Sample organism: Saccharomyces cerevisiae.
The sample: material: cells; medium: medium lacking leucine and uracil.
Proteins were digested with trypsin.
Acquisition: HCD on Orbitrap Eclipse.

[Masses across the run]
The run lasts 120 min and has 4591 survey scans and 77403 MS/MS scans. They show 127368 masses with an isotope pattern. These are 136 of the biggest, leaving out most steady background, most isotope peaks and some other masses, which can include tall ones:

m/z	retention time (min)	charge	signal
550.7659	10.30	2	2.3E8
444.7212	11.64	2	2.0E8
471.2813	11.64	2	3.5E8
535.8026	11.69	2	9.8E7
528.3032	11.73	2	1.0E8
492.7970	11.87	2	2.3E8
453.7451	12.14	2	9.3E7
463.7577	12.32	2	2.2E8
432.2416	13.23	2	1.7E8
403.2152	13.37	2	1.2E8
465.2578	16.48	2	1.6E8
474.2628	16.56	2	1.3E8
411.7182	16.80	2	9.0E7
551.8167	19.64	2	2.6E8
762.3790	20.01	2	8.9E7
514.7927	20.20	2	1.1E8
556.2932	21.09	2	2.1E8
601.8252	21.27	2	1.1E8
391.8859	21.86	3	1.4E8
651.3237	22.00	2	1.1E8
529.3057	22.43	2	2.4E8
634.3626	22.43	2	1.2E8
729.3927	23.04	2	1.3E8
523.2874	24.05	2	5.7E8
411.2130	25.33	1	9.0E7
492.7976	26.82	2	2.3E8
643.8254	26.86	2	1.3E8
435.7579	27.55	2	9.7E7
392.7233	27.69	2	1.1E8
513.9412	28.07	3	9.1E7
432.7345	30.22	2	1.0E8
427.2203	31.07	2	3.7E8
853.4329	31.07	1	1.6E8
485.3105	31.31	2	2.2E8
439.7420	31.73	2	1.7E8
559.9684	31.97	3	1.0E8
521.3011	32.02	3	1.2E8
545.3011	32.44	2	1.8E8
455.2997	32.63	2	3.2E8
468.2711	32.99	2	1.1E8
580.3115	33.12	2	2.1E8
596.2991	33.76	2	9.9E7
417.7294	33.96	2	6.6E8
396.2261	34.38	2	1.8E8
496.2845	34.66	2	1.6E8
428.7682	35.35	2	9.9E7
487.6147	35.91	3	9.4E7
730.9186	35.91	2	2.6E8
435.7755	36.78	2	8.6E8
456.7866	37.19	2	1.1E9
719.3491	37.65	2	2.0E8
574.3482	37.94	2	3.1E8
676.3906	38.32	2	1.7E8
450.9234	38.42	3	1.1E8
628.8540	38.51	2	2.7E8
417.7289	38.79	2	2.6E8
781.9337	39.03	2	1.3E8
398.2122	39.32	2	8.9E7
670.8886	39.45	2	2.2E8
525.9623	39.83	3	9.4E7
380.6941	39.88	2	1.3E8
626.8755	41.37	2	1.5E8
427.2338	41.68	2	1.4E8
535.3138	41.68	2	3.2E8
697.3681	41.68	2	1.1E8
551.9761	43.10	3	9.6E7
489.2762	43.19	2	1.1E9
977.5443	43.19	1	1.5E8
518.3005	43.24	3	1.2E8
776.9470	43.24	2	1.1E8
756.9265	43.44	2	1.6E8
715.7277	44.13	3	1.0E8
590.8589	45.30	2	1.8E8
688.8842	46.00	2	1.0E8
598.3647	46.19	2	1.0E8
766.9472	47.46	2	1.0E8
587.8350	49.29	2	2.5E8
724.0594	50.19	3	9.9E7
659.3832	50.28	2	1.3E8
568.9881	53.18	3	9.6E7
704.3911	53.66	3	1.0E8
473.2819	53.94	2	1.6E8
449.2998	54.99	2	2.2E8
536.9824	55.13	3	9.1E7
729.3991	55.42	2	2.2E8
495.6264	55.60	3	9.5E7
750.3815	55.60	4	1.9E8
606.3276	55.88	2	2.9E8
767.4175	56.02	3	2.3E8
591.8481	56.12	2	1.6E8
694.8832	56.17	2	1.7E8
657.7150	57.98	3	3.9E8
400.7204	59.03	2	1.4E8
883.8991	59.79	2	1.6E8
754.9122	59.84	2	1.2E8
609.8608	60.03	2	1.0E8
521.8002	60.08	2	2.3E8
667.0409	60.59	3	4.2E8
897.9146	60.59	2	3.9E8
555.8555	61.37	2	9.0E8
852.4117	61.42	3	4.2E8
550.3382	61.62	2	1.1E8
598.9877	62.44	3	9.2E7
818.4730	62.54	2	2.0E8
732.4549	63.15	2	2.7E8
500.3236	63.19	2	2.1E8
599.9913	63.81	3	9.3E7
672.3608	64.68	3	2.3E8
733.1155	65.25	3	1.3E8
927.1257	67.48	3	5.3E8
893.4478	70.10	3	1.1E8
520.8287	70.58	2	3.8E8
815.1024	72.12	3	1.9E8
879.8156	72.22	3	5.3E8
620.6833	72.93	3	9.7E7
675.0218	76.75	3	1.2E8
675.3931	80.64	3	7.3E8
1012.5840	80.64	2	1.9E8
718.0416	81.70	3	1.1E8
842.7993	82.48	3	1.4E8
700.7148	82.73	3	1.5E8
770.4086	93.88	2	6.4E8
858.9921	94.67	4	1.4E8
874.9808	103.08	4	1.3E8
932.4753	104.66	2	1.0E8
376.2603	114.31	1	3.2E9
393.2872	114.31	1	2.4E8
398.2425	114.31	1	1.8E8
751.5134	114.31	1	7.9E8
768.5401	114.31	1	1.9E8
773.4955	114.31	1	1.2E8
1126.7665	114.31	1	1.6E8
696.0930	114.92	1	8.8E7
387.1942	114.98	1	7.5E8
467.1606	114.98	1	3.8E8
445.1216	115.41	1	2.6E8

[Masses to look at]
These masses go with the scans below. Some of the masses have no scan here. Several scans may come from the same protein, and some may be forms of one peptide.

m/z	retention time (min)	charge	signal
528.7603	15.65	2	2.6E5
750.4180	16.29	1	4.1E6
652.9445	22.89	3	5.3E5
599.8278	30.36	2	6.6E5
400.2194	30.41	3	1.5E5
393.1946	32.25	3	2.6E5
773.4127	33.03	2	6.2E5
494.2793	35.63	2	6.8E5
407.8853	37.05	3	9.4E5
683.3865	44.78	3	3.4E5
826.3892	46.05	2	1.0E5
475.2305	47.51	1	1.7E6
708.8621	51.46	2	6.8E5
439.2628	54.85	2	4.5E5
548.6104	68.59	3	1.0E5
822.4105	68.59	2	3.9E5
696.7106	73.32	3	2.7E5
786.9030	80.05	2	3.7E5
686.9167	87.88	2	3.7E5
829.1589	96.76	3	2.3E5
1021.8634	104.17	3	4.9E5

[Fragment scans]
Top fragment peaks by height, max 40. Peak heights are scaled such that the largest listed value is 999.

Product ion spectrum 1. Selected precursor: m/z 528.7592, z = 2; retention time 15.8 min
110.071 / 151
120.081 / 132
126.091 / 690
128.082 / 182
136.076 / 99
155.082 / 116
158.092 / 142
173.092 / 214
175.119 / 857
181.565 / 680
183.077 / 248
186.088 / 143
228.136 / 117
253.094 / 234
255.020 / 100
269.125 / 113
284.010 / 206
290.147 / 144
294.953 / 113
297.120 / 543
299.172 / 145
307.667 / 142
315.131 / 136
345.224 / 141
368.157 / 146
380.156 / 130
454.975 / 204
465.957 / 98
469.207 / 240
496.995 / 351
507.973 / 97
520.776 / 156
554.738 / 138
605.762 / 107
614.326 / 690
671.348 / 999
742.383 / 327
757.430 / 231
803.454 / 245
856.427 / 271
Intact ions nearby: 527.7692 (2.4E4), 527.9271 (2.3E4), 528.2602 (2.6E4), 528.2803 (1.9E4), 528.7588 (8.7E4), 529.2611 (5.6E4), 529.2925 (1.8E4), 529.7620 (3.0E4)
ID: EANAGPNLDR (0.99)
Source protein: Glycogen debranching enzyme (GDB1, Q06625)
Matched peaks:
* 155.082 = internal-GP
* 158.092 = y_1-NH3
* 173.092 = a_2
* 175.119 = y_1
* 183.077 = b_2-H2O
* 186.088 = internal-AN
* 228.136 = internal-NL
* 269.125 = internal-GPN
* 290.147 = y_2
* 297.120 = b_3-H2O
* 307.667 = y_5++
* 315.131 = b_3
* 368.157 = b_4-H2O
* 614.326 = y_5
* 671.348 = y_6
* 742.383 = y_7
* 856.427 = y_8

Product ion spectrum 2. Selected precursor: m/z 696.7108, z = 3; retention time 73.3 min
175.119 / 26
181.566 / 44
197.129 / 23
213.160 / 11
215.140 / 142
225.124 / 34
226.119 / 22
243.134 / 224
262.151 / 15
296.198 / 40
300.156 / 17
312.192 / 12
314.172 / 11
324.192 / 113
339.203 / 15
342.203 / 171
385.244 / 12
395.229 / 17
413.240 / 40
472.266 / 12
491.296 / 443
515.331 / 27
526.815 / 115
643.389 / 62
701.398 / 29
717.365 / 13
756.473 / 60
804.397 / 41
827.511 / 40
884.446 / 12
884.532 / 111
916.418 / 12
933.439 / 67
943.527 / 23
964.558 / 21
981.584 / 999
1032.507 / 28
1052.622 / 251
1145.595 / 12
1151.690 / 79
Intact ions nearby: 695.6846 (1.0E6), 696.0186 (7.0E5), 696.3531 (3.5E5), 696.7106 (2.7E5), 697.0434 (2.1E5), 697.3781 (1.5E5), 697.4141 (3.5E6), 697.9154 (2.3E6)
ID: (+42.01)-VK(+42.01)KNFIELVESNQNVSR (0.20) or VK(+42.01)K(+42.01)NFIELVESNQNVSR (0.15)
The doubt is over which residue is modified.
Source protein: Guanine nucleotide exchange factor subunit RGP1 (RGP1, P16664), if the peptide is right
Matched peaks, taking the likeliest candidate:
* 175.119 = y_1
* 262.151 = y_2
* 312.192 = b_2
* 472.266 = b_7++
* 701.398 = b_5
* 717.365 = y_6
* 804.397 = y_7
* 916.418 = y_8-NH3
* 933.439 = y_8
* 943.527 = b_7
* 1032.507 = y_9
* 1145.595 = y_10

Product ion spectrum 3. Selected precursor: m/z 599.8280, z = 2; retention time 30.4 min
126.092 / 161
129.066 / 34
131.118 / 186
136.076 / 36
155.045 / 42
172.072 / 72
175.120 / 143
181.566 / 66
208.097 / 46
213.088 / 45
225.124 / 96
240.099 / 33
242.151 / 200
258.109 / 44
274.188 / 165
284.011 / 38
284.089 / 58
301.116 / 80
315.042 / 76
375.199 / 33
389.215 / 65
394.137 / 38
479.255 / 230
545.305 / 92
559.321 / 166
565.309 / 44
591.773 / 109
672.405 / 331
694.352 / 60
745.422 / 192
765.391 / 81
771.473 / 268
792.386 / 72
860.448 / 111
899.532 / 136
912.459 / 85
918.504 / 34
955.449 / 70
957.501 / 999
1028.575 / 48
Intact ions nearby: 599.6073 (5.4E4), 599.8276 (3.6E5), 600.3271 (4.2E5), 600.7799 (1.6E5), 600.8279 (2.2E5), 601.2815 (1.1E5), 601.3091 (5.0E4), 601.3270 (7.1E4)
ID: LQPDSIK(+42.01)AER (0.99)
Source protein: DNA polymerase epsilon catalytic subunit A (POL2, P21951)
Matched peaks:
* 126.092 = immonium K(ac)-NH3
* 175.120 = y_1
* 213.088 = internal-PD
* 225.124 = b_2-NH3
* 242.151 = b_2
* 375.199 = y_3
* 479.255 = y_8++
* 545.305 = y_4
* 745.422 = y_6
* 860.448 = y_7
* 957.501 = y_8

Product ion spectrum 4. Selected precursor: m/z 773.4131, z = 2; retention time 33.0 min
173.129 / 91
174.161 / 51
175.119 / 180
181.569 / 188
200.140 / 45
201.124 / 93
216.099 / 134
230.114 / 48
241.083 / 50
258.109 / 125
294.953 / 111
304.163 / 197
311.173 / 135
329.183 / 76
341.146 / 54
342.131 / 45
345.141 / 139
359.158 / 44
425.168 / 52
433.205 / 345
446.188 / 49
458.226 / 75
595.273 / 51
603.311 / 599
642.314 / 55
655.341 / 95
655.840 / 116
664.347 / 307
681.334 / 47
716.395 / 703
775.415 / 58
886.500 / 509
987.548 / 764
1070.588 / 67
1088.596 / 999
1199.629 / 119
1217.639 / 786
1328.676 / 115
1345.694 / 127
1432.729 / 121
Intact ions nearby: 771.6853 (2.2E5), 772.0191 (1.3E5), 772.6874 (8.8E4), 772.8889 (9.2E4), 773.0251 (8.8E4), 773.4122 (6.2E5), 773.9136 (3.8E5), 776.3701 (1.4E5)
ID: LSQETTK(+42.01)LK(+42.01)EER (0.90)
Source protein: DNA polymerase epsilon catalytic subunit A (POL2, P21951)
Matched peaks:
* 173.129 = a_2
* 175.119 = y_1
* 201.124 = b_2
* 216.099 = internal-SQ
* 230.114 = internal-QE-CO
* 258.109 = internal-QE
* 304.163 = y_2
* 311.173 = b_3-H2O
* 329.183 = b_3
* 341.146 = internal-QET-H2O
* 345.141 = internal-SQE
* 359.158 = internal-QET
* 433.205 = y_3
* 446.188 = internal-SQET
* 458.226 = b_4
* 603.311 = y_4
* 642.314 = b_6-H2O
* 664.347 = y_10-H2O++
* 716.395 = y_5
* 886.500 = y_6
* 987.548 = y_7
* 1070.588 = y_8-H2O
* 1088.596 = y_8
* 1199.629 = y_9-H2O
* 1217.639 = y_9
* 1328.676 = y_10-NH3
* 1345.694 = y_10
* 1432.729 = y_11

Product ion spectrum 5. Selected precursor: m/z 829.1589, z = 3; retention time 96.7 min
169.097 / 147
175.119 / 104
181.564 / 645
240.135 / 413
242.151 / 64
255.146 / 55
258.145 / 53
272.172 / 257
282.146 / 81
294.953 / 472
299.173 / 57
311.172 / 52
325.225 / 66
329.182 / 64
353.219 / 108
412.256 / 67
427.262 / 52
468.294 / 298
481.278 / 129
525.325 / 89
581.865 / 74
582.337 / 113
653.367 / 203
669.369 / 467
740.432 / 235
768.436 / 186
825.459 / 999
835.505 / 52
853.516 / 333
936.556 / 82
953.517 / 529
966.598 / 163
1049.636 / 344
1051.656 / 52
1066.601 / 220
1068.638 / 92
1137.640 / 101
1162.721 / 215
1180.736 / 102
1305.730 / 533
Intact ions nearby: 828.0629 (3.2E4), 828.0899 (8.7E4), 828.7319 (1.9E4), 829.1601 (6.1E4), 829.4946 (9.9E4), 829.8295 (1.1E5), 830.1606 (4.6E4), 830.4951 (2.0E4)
ID: LGSAIQK(+42.01)IITIPAALQGVSNPVPR (0.99)
Source protein: DNA polymerase epsilon catalytic subunit A (POL2, P21951)
Matched peaks:
* 169.097 = internal-PA
* 175.119 = y_1
* 240.135 = b_3-H2O
* 242.151 = internal-IQ
* 255.146 = y_2-NH3
* 258.145 = b_3
* 272.172 = y_2
* 299.173 = internal-QK(+42.01)
* 311.172 = b_4-H2O
* 329.182 = b_4
* 353.219 = internal-IPAA
* 412.256 = internal-IQK(+42.01)
* 427.262 = b_8++
* 468.294 = y_4
* 481.278 = internal-PAALQ
* 525.325 = b_10-H2O++
* 581.865 = b_11-H2O++
* 582.337 = y_5
* 653.367 = y_13++
* 669.369 = y_6
* 740.432 = b_7
* 768.436 = y_7
* 825.459 = y_8
* 835.505 = b_8-H2O
* 853.516 = b_8
* 953.517 = y_9
* 966.598 = b_9
* 1049.636 = b_10-H2O
* 1066.601 = y_10
* 1137.640 = y_11
* 1162.721 = b_11-H2O
* 1180.736 = b_11
* 1305.730 = y_13

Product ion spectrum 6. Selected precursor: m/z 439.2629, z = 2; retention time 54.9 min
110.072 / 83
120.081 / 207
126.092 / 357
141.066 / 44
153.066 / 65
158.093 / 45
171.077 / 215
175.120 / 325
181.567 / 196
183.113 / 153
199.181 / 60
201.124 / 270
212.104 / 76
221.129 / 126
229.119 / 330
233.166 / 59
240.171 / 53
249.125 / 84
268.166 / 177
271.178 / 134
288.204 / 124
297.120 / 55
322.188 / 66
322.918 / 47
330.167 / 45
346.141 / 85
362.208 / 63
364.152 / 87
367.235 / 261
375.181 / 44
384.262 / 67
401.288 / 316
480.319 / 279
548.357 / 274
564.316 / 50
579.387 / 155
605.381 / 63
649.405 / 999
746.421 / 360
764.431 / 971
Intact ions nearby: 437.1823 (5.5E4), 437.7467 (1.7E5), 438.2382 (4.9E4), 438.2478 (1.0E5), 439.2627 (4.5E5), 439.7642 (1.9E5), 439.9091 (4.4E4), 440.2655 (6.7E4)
ID: IDTFLIR (0.99)
Source protein: Guanine nucleotide exchange factor subunit RGP1 (RGP1, P16664)
Matched peaks:
* 120.081 = immonium F
* 158.093 = y_1-NH3
* 175.120 = y_1
* 201.124 = a_2
* 221.129 = internal-TF-CO
* 229.119 = b_2
* 249.125 = internal-TF
* 271.178 = y_2-NH3
* 288.204 = y_2
* 330.167 = b_3
* 346.141 = internal-DTF-H2O
* 362.208 = internal-TFL
* 364.152 = internal-DTF
* 384.262 = y_3-NH3
* 401.288 = y_3
* 548.357 = y_4
* 649.405 = y_5
* 746.421 = y_6-H2O
* 764.431 = y_6

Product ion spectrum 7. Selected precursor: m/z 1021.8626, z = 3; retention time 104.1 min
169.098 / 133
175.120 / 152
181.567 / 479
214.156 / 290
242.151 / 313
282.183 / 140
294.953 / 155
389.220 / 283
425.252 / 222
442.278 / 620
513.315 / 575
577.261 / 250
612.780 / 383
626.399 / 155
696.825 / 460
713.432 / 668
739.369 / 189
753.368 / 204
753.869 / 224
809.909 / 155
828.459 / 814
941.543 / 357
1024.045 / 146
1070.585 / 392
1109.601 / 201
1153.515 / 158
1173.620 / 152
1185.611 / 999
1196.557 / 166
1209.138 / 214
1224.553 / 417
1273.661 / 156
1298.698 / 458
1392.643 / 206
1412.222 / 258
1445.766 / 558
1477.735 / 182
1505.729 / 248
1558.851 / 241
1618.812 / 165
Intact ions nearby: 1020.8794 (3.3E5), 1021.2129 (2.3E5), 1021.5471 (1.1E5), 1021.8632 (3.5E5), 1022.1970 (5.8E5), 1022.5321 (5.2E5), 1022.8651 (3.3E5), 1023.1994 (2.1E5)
ID: unidentified

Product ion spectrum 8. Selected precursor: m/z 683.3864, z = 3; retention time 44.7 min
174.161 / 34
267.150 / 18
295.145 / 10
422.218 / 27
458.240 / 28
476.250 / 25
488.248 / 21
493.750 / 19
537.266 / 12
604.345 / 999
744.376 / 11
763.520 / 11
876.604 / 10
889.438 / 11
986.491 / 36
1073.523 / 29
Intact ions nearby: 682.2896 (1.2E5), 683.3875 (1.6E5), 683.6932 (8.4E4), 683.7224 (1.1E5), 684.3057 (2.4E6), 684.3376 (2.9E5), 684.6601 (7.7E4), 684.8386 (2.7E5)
ID: K(+42.01)LLRPILQDNANNNVQR (0.60)
Source protein: DNA polymerase epsilon catalytic subunit A (POL2, P21951), if the peptide is right
Matched peaks:
* 744.376 = y_6
* 763.520 = b_6
* 876.604 = b_7

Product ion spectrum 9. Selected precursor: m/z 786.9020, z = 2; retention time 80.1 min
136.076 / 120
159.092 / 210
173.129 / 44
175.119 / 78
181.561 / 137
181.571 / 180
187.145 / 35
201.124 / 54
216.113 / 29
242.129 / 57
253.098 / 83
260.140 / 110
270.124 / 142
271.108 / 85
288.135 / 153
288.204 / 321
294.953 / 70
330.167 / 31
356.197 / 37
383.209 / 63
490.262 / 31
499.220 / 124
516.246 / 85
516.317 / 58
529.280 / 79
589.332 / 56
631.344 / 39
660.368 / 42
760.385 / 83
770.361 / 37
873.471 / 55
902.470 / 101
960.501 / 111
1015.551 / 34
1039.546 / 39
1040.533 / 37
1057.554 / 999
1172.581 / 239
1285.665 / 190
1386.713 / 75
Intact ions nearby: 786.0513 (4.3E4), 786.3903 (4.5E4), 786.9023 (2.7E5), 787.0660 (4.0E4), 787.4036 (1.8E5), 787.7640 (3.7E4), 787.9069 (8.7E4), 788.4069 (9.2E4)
ID: WTLDPSLEDLDIR (0.99)
Source protein: DNA polymerase epsilon catalytic subunit A (POL2, P21951)
Matched peaks:
* 159.092 = immonium W
* 173.129 = internal-SL-CO
* 175.119 = y_1
* 201.124 = internal-SL
* 260.140 = a_2
* 270.124 = b_2-H2O
* 288.135 = b_2
* 288.204 = y_2
* 330.167 = internal-TLD
* 383.209 = b_3-H2O
* 516.246 = b_4
* 516.317 = y_4
* 529.280 = y_9++
* 631.344 = y_5
* 760.385 = y_6
* 873.471 = y_7
* 960.501 = y_8
* 1039.546 = y_9-H2O
* 1040.533 = y_9-NH3
* 1057.554 = y_9
* 1172.581 = y_10
* 1285.665 = y_11
* 1386.713 = y_12

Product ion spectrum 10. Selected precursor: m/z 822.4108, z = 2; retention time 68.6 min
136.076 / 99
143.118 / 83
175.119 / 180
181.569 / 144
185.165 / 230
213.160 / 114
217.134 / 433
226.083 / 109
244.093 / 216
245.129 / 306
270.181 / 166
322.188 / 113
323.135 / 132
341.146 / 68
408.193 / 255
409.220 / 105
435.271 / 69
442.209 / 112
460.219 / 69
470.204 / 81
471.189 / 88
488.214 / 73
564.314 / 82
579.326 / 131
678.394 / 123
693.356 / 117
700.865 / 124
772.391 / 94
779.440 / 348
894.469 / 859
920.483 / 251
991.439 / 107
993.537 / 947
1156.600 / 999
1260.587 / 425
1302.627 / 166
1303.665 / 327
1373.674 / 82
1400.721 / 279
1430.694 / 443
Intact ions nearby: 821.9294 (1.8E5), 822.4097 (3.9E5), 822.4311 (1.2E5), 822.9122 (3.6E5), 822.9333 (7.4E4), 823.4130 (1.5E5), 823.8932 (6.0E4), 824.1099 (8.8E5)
ID: ENPFYVDTVK(+42.01)SFR (0.99)
Source protein: DNA polymerase epsilon catalytic subunit A (POL2, P21951)
Matched peaks:
* 136.076 = immonium Y
* 143.118 = immonium K(ac)
* 175.119 = y_1
* 217.134 = internal-PF-CO
* 226.083 = b_2-H2O
* 244.093 = b_2
* 245.129 = internal-PF
* 270.181 = internal-VK(+42.01)
* 322.188 = y_2
* 323.135 = b_3-H2O
* 341.146 = b_3
* 408.193 = internal-PFY
* 409.220 = y_3
* 460.219 = a_4
* 470.204 = b_4-H2O
* 471.189 = b_4-NH3
* 488.214 = b_4
* 579.326 = y_4
* 678.394 = y_5
* 700.865 = y_11++
* 779.440 = y_6
* 894.469 = y_7
* 993.537 = y_8
* 1156.600 = y_9
* 1303.665 = y_10
* 1400.721 = y_11

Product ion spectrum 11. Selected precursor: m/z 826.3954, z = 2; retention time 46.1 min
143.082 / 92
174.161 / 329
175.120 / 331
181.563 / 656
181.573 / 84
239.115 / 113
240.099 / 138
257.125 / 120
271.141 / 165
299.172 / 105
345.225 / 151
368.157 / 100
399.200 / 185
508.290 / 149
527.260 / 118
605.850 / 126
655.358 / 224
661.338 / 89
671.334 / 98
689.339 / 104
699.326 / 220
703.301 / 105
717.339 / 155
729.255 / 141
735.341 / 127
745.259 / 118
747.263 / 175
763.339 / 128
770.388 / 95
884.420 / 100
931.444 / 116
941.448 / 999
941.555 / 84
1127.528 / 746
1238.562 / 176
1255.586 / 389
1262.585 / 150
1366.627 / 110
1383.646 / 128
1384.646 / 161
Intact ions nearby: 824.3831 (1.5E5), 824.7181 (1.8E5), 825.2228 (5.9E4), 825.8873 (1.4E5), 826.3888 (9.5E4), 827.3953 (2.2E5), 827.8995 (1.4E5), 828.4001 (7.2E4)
ID: unidentified

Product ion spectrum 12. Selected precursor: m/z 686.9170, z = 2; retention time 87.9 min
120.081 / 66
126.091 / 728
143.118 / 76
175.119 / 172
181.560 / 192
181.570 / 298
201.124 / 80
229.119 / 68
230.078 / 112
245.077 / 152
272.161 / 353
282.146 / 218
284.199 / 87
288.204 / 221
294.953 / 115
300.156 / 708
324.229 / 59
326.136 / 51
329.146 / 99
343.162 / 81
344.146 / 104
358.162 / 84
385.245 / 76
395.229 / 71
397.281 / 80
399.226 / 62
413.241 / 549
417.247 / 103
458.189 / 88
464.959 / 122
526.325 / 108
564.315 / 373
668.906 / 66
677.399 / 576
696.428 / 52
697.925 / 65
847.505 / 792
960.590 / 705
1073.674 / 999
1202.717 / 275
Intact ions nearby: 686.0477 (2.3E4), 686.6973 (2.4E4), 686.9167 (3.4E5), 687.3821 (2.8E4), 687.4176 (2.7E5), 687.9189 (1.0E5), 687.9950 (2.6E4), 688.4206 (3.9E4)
ID: K(+42.01)ELLK(+42.01)IFELR (0.90)
Source protein: DNA polymerase epsilon catalytic subunit A (POL2, P21951)
Matched peaks:
* 120.081 = immonium F
* 126.091 = immonium K(ac)-NH3
* 143.118 = a_1
* 175.119 = y_1
* 272.161 = a_2
* 282.146 = b_2-H2O
* 284.199 = internal-LK(+42.01)
* 288.204 = y_2
* 300.156 = b_2
* 385.245 = a_3
* 395.229 = b_3-H2O
* 397.281 = internal-LLK(+42.01)
* 413.241 = b_3
* 417.247 = y_3
* 526.325 = b_4
* 564.315 = y_4
* 677.399 = y_5
* 696.428 = b_5
* 847.505 = y_6
* 960.590 = y_7
* 1073.674 = y_8
* 1202.717 = y_9

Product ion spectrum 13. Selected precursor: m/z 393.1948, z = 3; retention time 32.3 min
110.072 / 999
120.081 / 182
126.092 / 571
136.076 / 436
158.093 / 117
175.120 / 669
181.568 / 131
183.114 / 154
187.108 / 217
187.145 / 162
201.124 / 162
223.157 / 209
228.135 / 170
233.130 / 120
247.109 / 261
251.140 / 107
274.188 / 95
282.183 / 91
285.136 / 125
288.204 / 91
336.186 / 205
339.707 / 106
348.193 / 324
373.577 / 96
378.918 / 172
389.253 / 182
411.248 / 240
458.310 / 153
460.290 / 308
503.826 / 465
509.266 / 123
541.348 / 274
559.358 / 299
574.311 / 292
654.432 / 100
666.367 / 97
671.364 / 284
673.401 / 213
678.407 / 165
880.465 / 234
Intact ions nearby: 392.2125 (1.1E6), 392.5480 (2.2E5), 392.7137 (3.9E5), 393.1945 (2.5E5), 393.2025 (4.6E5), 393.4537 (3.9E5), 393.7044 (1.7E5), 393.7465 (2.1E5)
ID: EYDVPYHVR (0.99)
Source protein: DNA polymerase epsilon catalytic subunit A (POL2, P21951)
Matched peaks:
* 110.072 = immonium H
* 136.076 = immonium Y
* 158.093 = y_1-NH3
* 175.120 = y_1
* 274.188 = y_2
* 336.186 = y_5++
* 411.248 = y_3
* 574.311 = y_4
* 671.364 = y_5

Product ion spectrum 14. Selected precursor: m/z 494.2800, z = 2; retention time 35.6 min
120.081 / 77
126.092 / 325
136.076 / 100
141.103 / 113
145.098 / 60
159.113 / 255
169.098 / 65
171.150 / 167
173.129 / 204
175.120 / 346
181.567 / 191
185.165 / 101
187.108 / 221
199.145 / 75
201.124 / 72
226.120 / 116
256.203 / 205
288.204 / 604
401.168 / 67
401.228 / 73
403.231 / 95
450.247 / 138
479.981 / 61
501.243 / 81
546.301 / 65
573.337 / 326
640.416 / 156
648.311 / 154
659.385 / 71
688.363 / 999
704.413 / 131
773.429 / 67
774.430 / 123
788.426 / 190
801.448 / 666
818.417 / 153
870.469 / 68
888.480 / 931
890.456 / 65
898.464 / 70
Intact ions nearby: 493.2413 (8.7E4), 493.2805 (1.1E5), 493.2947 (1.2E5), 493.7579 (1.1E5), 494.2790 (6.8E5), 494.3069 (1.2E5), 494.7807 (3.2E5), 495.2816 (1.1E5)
ID: VSIDK(+42.01)DIR (0.99)
Source protein: DNA polymerase epsilon catalytic subunit A (POL2, P21951)
Matched peaks:
* 126.092 = immonium K(ac)-NH3
* 159.113 = a_2
* 169.098 = b_2-H2O
* 173.129 = internal-SI-CO
* 175.120 = y_1
* 187.108 = b_2
* 201.124 = internal-SI
* 288.204 = y_2
* 401.168 = internal-DK(+42.01)D
* 401.228 = y_6++
* 403.231 = y_3
* 573.337 = y_4
* 688.363 = y_5
* 801.448 = y_6
* 870.469 = y_7-H2O
* 888.480 = y_7

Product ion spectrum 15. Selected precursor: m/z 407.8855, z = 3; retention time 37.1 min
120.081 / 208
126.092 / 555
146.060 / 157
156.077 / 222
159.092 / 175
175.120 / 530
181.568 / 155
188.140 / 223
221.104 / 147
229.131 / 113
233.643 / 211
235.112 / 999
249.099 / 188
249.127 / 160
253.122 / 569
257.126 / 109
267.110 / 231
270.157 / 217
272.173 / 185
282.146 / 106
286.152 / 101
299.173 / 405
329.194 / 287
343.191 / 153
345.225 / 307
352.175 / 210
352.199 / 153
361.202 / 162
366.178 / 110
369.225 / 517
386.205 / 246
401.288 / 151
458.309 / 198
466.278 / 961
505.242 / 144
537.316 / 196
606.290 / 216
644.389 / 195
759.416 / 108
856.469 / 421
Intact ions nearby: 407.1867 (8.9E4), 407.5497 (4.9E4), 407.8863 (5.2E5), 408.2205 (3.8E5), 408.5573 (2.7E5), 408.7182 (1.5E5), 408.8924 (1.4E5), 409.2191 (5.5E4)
ID: VEHPDWLK(+42.01)R (0.99)
Source protein: DNA polymerase epsilon catalytic subunit A (POL2, P21951)
Matched peaks:
* 126.092 = immonium K(ac)-NH3
* 159.092 = immonium W
* 175.120 = y_1
* 345.225 = y_2
* 366.178 = b_3
* 458.309 = y_3
* 644.389 = y_4
* 759.416 = y_5
* 856.469 = y_6

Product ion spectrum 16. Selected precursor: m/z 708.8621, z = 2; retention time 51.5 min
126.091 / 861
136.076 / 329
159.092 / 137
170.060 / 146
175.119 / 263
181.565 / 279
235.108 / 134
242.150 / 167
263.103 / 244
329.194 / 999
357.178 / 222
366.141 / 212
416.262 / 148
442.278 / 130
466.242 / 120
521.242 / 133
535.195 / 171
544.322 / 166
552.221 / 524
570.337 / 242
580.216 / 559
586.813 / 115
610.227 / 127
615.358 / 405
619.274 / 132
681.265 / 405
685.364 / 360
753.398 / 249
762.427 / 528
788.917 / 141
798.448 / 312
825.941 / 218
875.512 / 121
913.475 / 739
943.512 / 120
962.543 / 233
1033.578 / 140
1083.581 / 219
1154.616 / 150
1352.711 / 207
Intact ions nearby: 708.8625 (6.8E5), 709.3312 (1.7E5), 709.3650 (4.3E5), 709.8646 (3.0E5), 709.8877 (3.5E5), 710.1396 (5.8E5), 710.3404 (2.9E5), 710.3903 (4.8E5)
ID: FDAK(+42.01)DIDQIPGR (0.99)
Source protein: DNA polymerase epsilon catalytic subunit A (POL2, P21951)
Matched peaks:
* 126.091 = immonium K(ac)-NH3
* 175.119 = y_1
* 235.108 = a_2
* 263.103 = b_2
* 329.194 = y_3
* 357.178 = internal-DAK(+42.01)
* 442.278 = y_4
* 570.337 = y_5
* 619.274 = b_5
* 685.364 = y_6
* 798.448 = y_7
* 913.475 = y_8
* 1083.581 = y_9
* 1154.616 = y_10

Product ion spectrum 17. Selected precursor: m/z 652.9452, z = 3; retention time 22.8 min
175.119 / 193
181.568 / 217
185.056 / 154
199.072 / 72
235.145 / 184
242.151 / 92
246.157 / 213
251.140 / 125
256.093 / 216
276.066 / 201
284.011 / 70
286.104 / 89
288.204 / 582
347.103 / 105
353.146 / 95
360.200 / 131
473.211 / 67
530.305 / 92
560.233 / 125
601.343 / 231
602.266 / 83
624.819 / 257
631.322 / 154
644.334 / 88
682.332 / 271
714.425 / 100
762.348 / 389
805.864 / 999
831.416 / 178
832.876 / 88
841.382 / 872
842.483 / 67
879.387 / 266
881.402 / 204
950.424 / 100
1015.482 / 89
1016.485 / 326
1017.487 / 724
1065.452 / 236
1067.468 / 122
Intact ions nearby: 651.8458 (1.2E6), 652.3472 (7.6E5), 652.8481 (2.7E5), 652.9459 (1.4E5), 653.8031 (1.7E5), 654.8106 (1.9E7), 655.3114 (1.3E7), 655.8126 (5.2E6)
ID: DC(+57.02)ASC(+57.02)DFNRPGK(+42.01)TC(+57.02)AR (0.99)
Source protein: DNA polymerase epsilon catalytic subunit A (POL2, P21951)
Matched peaks:
* 175.119 = y_1
* 246.157 = y_2
* 276.066 = b_2
* 347.103 = b_3
* 624.819 = y_10++
* 682.332 = y_11++
* 762.348 = y_12++
* 805.864 = y_13++
* 831.416 = y_7
* 832.876 = y_14-NH3++
* 841.382 = y_14++

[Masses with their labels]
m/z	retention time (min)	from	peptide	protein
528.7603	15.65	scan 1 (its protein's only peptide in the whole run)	EANAGPNLDR	GDB1 (rests on one peptide)
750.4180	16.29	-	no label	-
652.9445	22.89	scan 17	DC(+57.02)ASC(+57.02)DFNRPGK(+42.01)TC(+57.02)AR	POL2
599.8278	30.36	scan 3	LQPDSIK(+42.01)AER	POL2
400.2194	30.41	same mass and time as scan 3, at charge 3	LQPDSIK(+42.01)AER	POL2
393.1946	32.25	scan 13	EYDVPYHVR	POL2
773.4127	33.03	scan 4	LSQETTK(+42.01)LK(+42.01)EER	POL2
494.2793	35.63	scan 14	VSIDK(+42.01)DIR	POL2
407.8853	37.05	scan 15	VEHPDWLK(+42.01)R	POL2
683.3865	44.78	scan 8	K(+42.01)LLRPILQDNANNNVQR (uncertain)	POL2, if the peptide is right
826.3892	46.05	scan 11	no label	-
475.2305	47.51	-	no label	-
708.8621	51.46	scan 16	FDAK(+42.01)DIDQIPGR	POL2
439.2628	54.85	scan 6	IDTFLIR	RGP1
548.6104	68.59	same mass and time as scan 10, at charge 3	ENPFYVDTVK(+42.01)SFR	POL2
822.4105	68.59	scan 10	ENPFYVDTVK(+42.01)SFR	POL2
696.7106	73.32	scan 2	(+42.01)-VK(+42.01)KNFIELVESNQNVSR (only a guess)	RGP1, if the peptide is right
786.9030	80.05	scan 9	WTLDPSLEDLDIR	POL2
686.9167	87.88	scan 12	K(+42.01)ELLK(+42.01)IFELR	POL2
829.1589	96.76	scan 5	LGSAIQK(+42.01)IITIPAALQGVSNPVPR	POL2
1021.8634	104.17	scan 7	no label	-

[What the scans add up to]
- Scans 3, 4, 5, 9, 10, 12, 13, 14, 15, 16 and 17: 11 peptides of DNA polymerase epsilon catalytic subunit A (POL2, P21951). These scans cover residues 64-75, 244-260, 654-679, 766-778, 1126-1138, 1150-1182, 1573-1584 and 2077-2086 of its 2222 residues. Scan 8 may belong here too.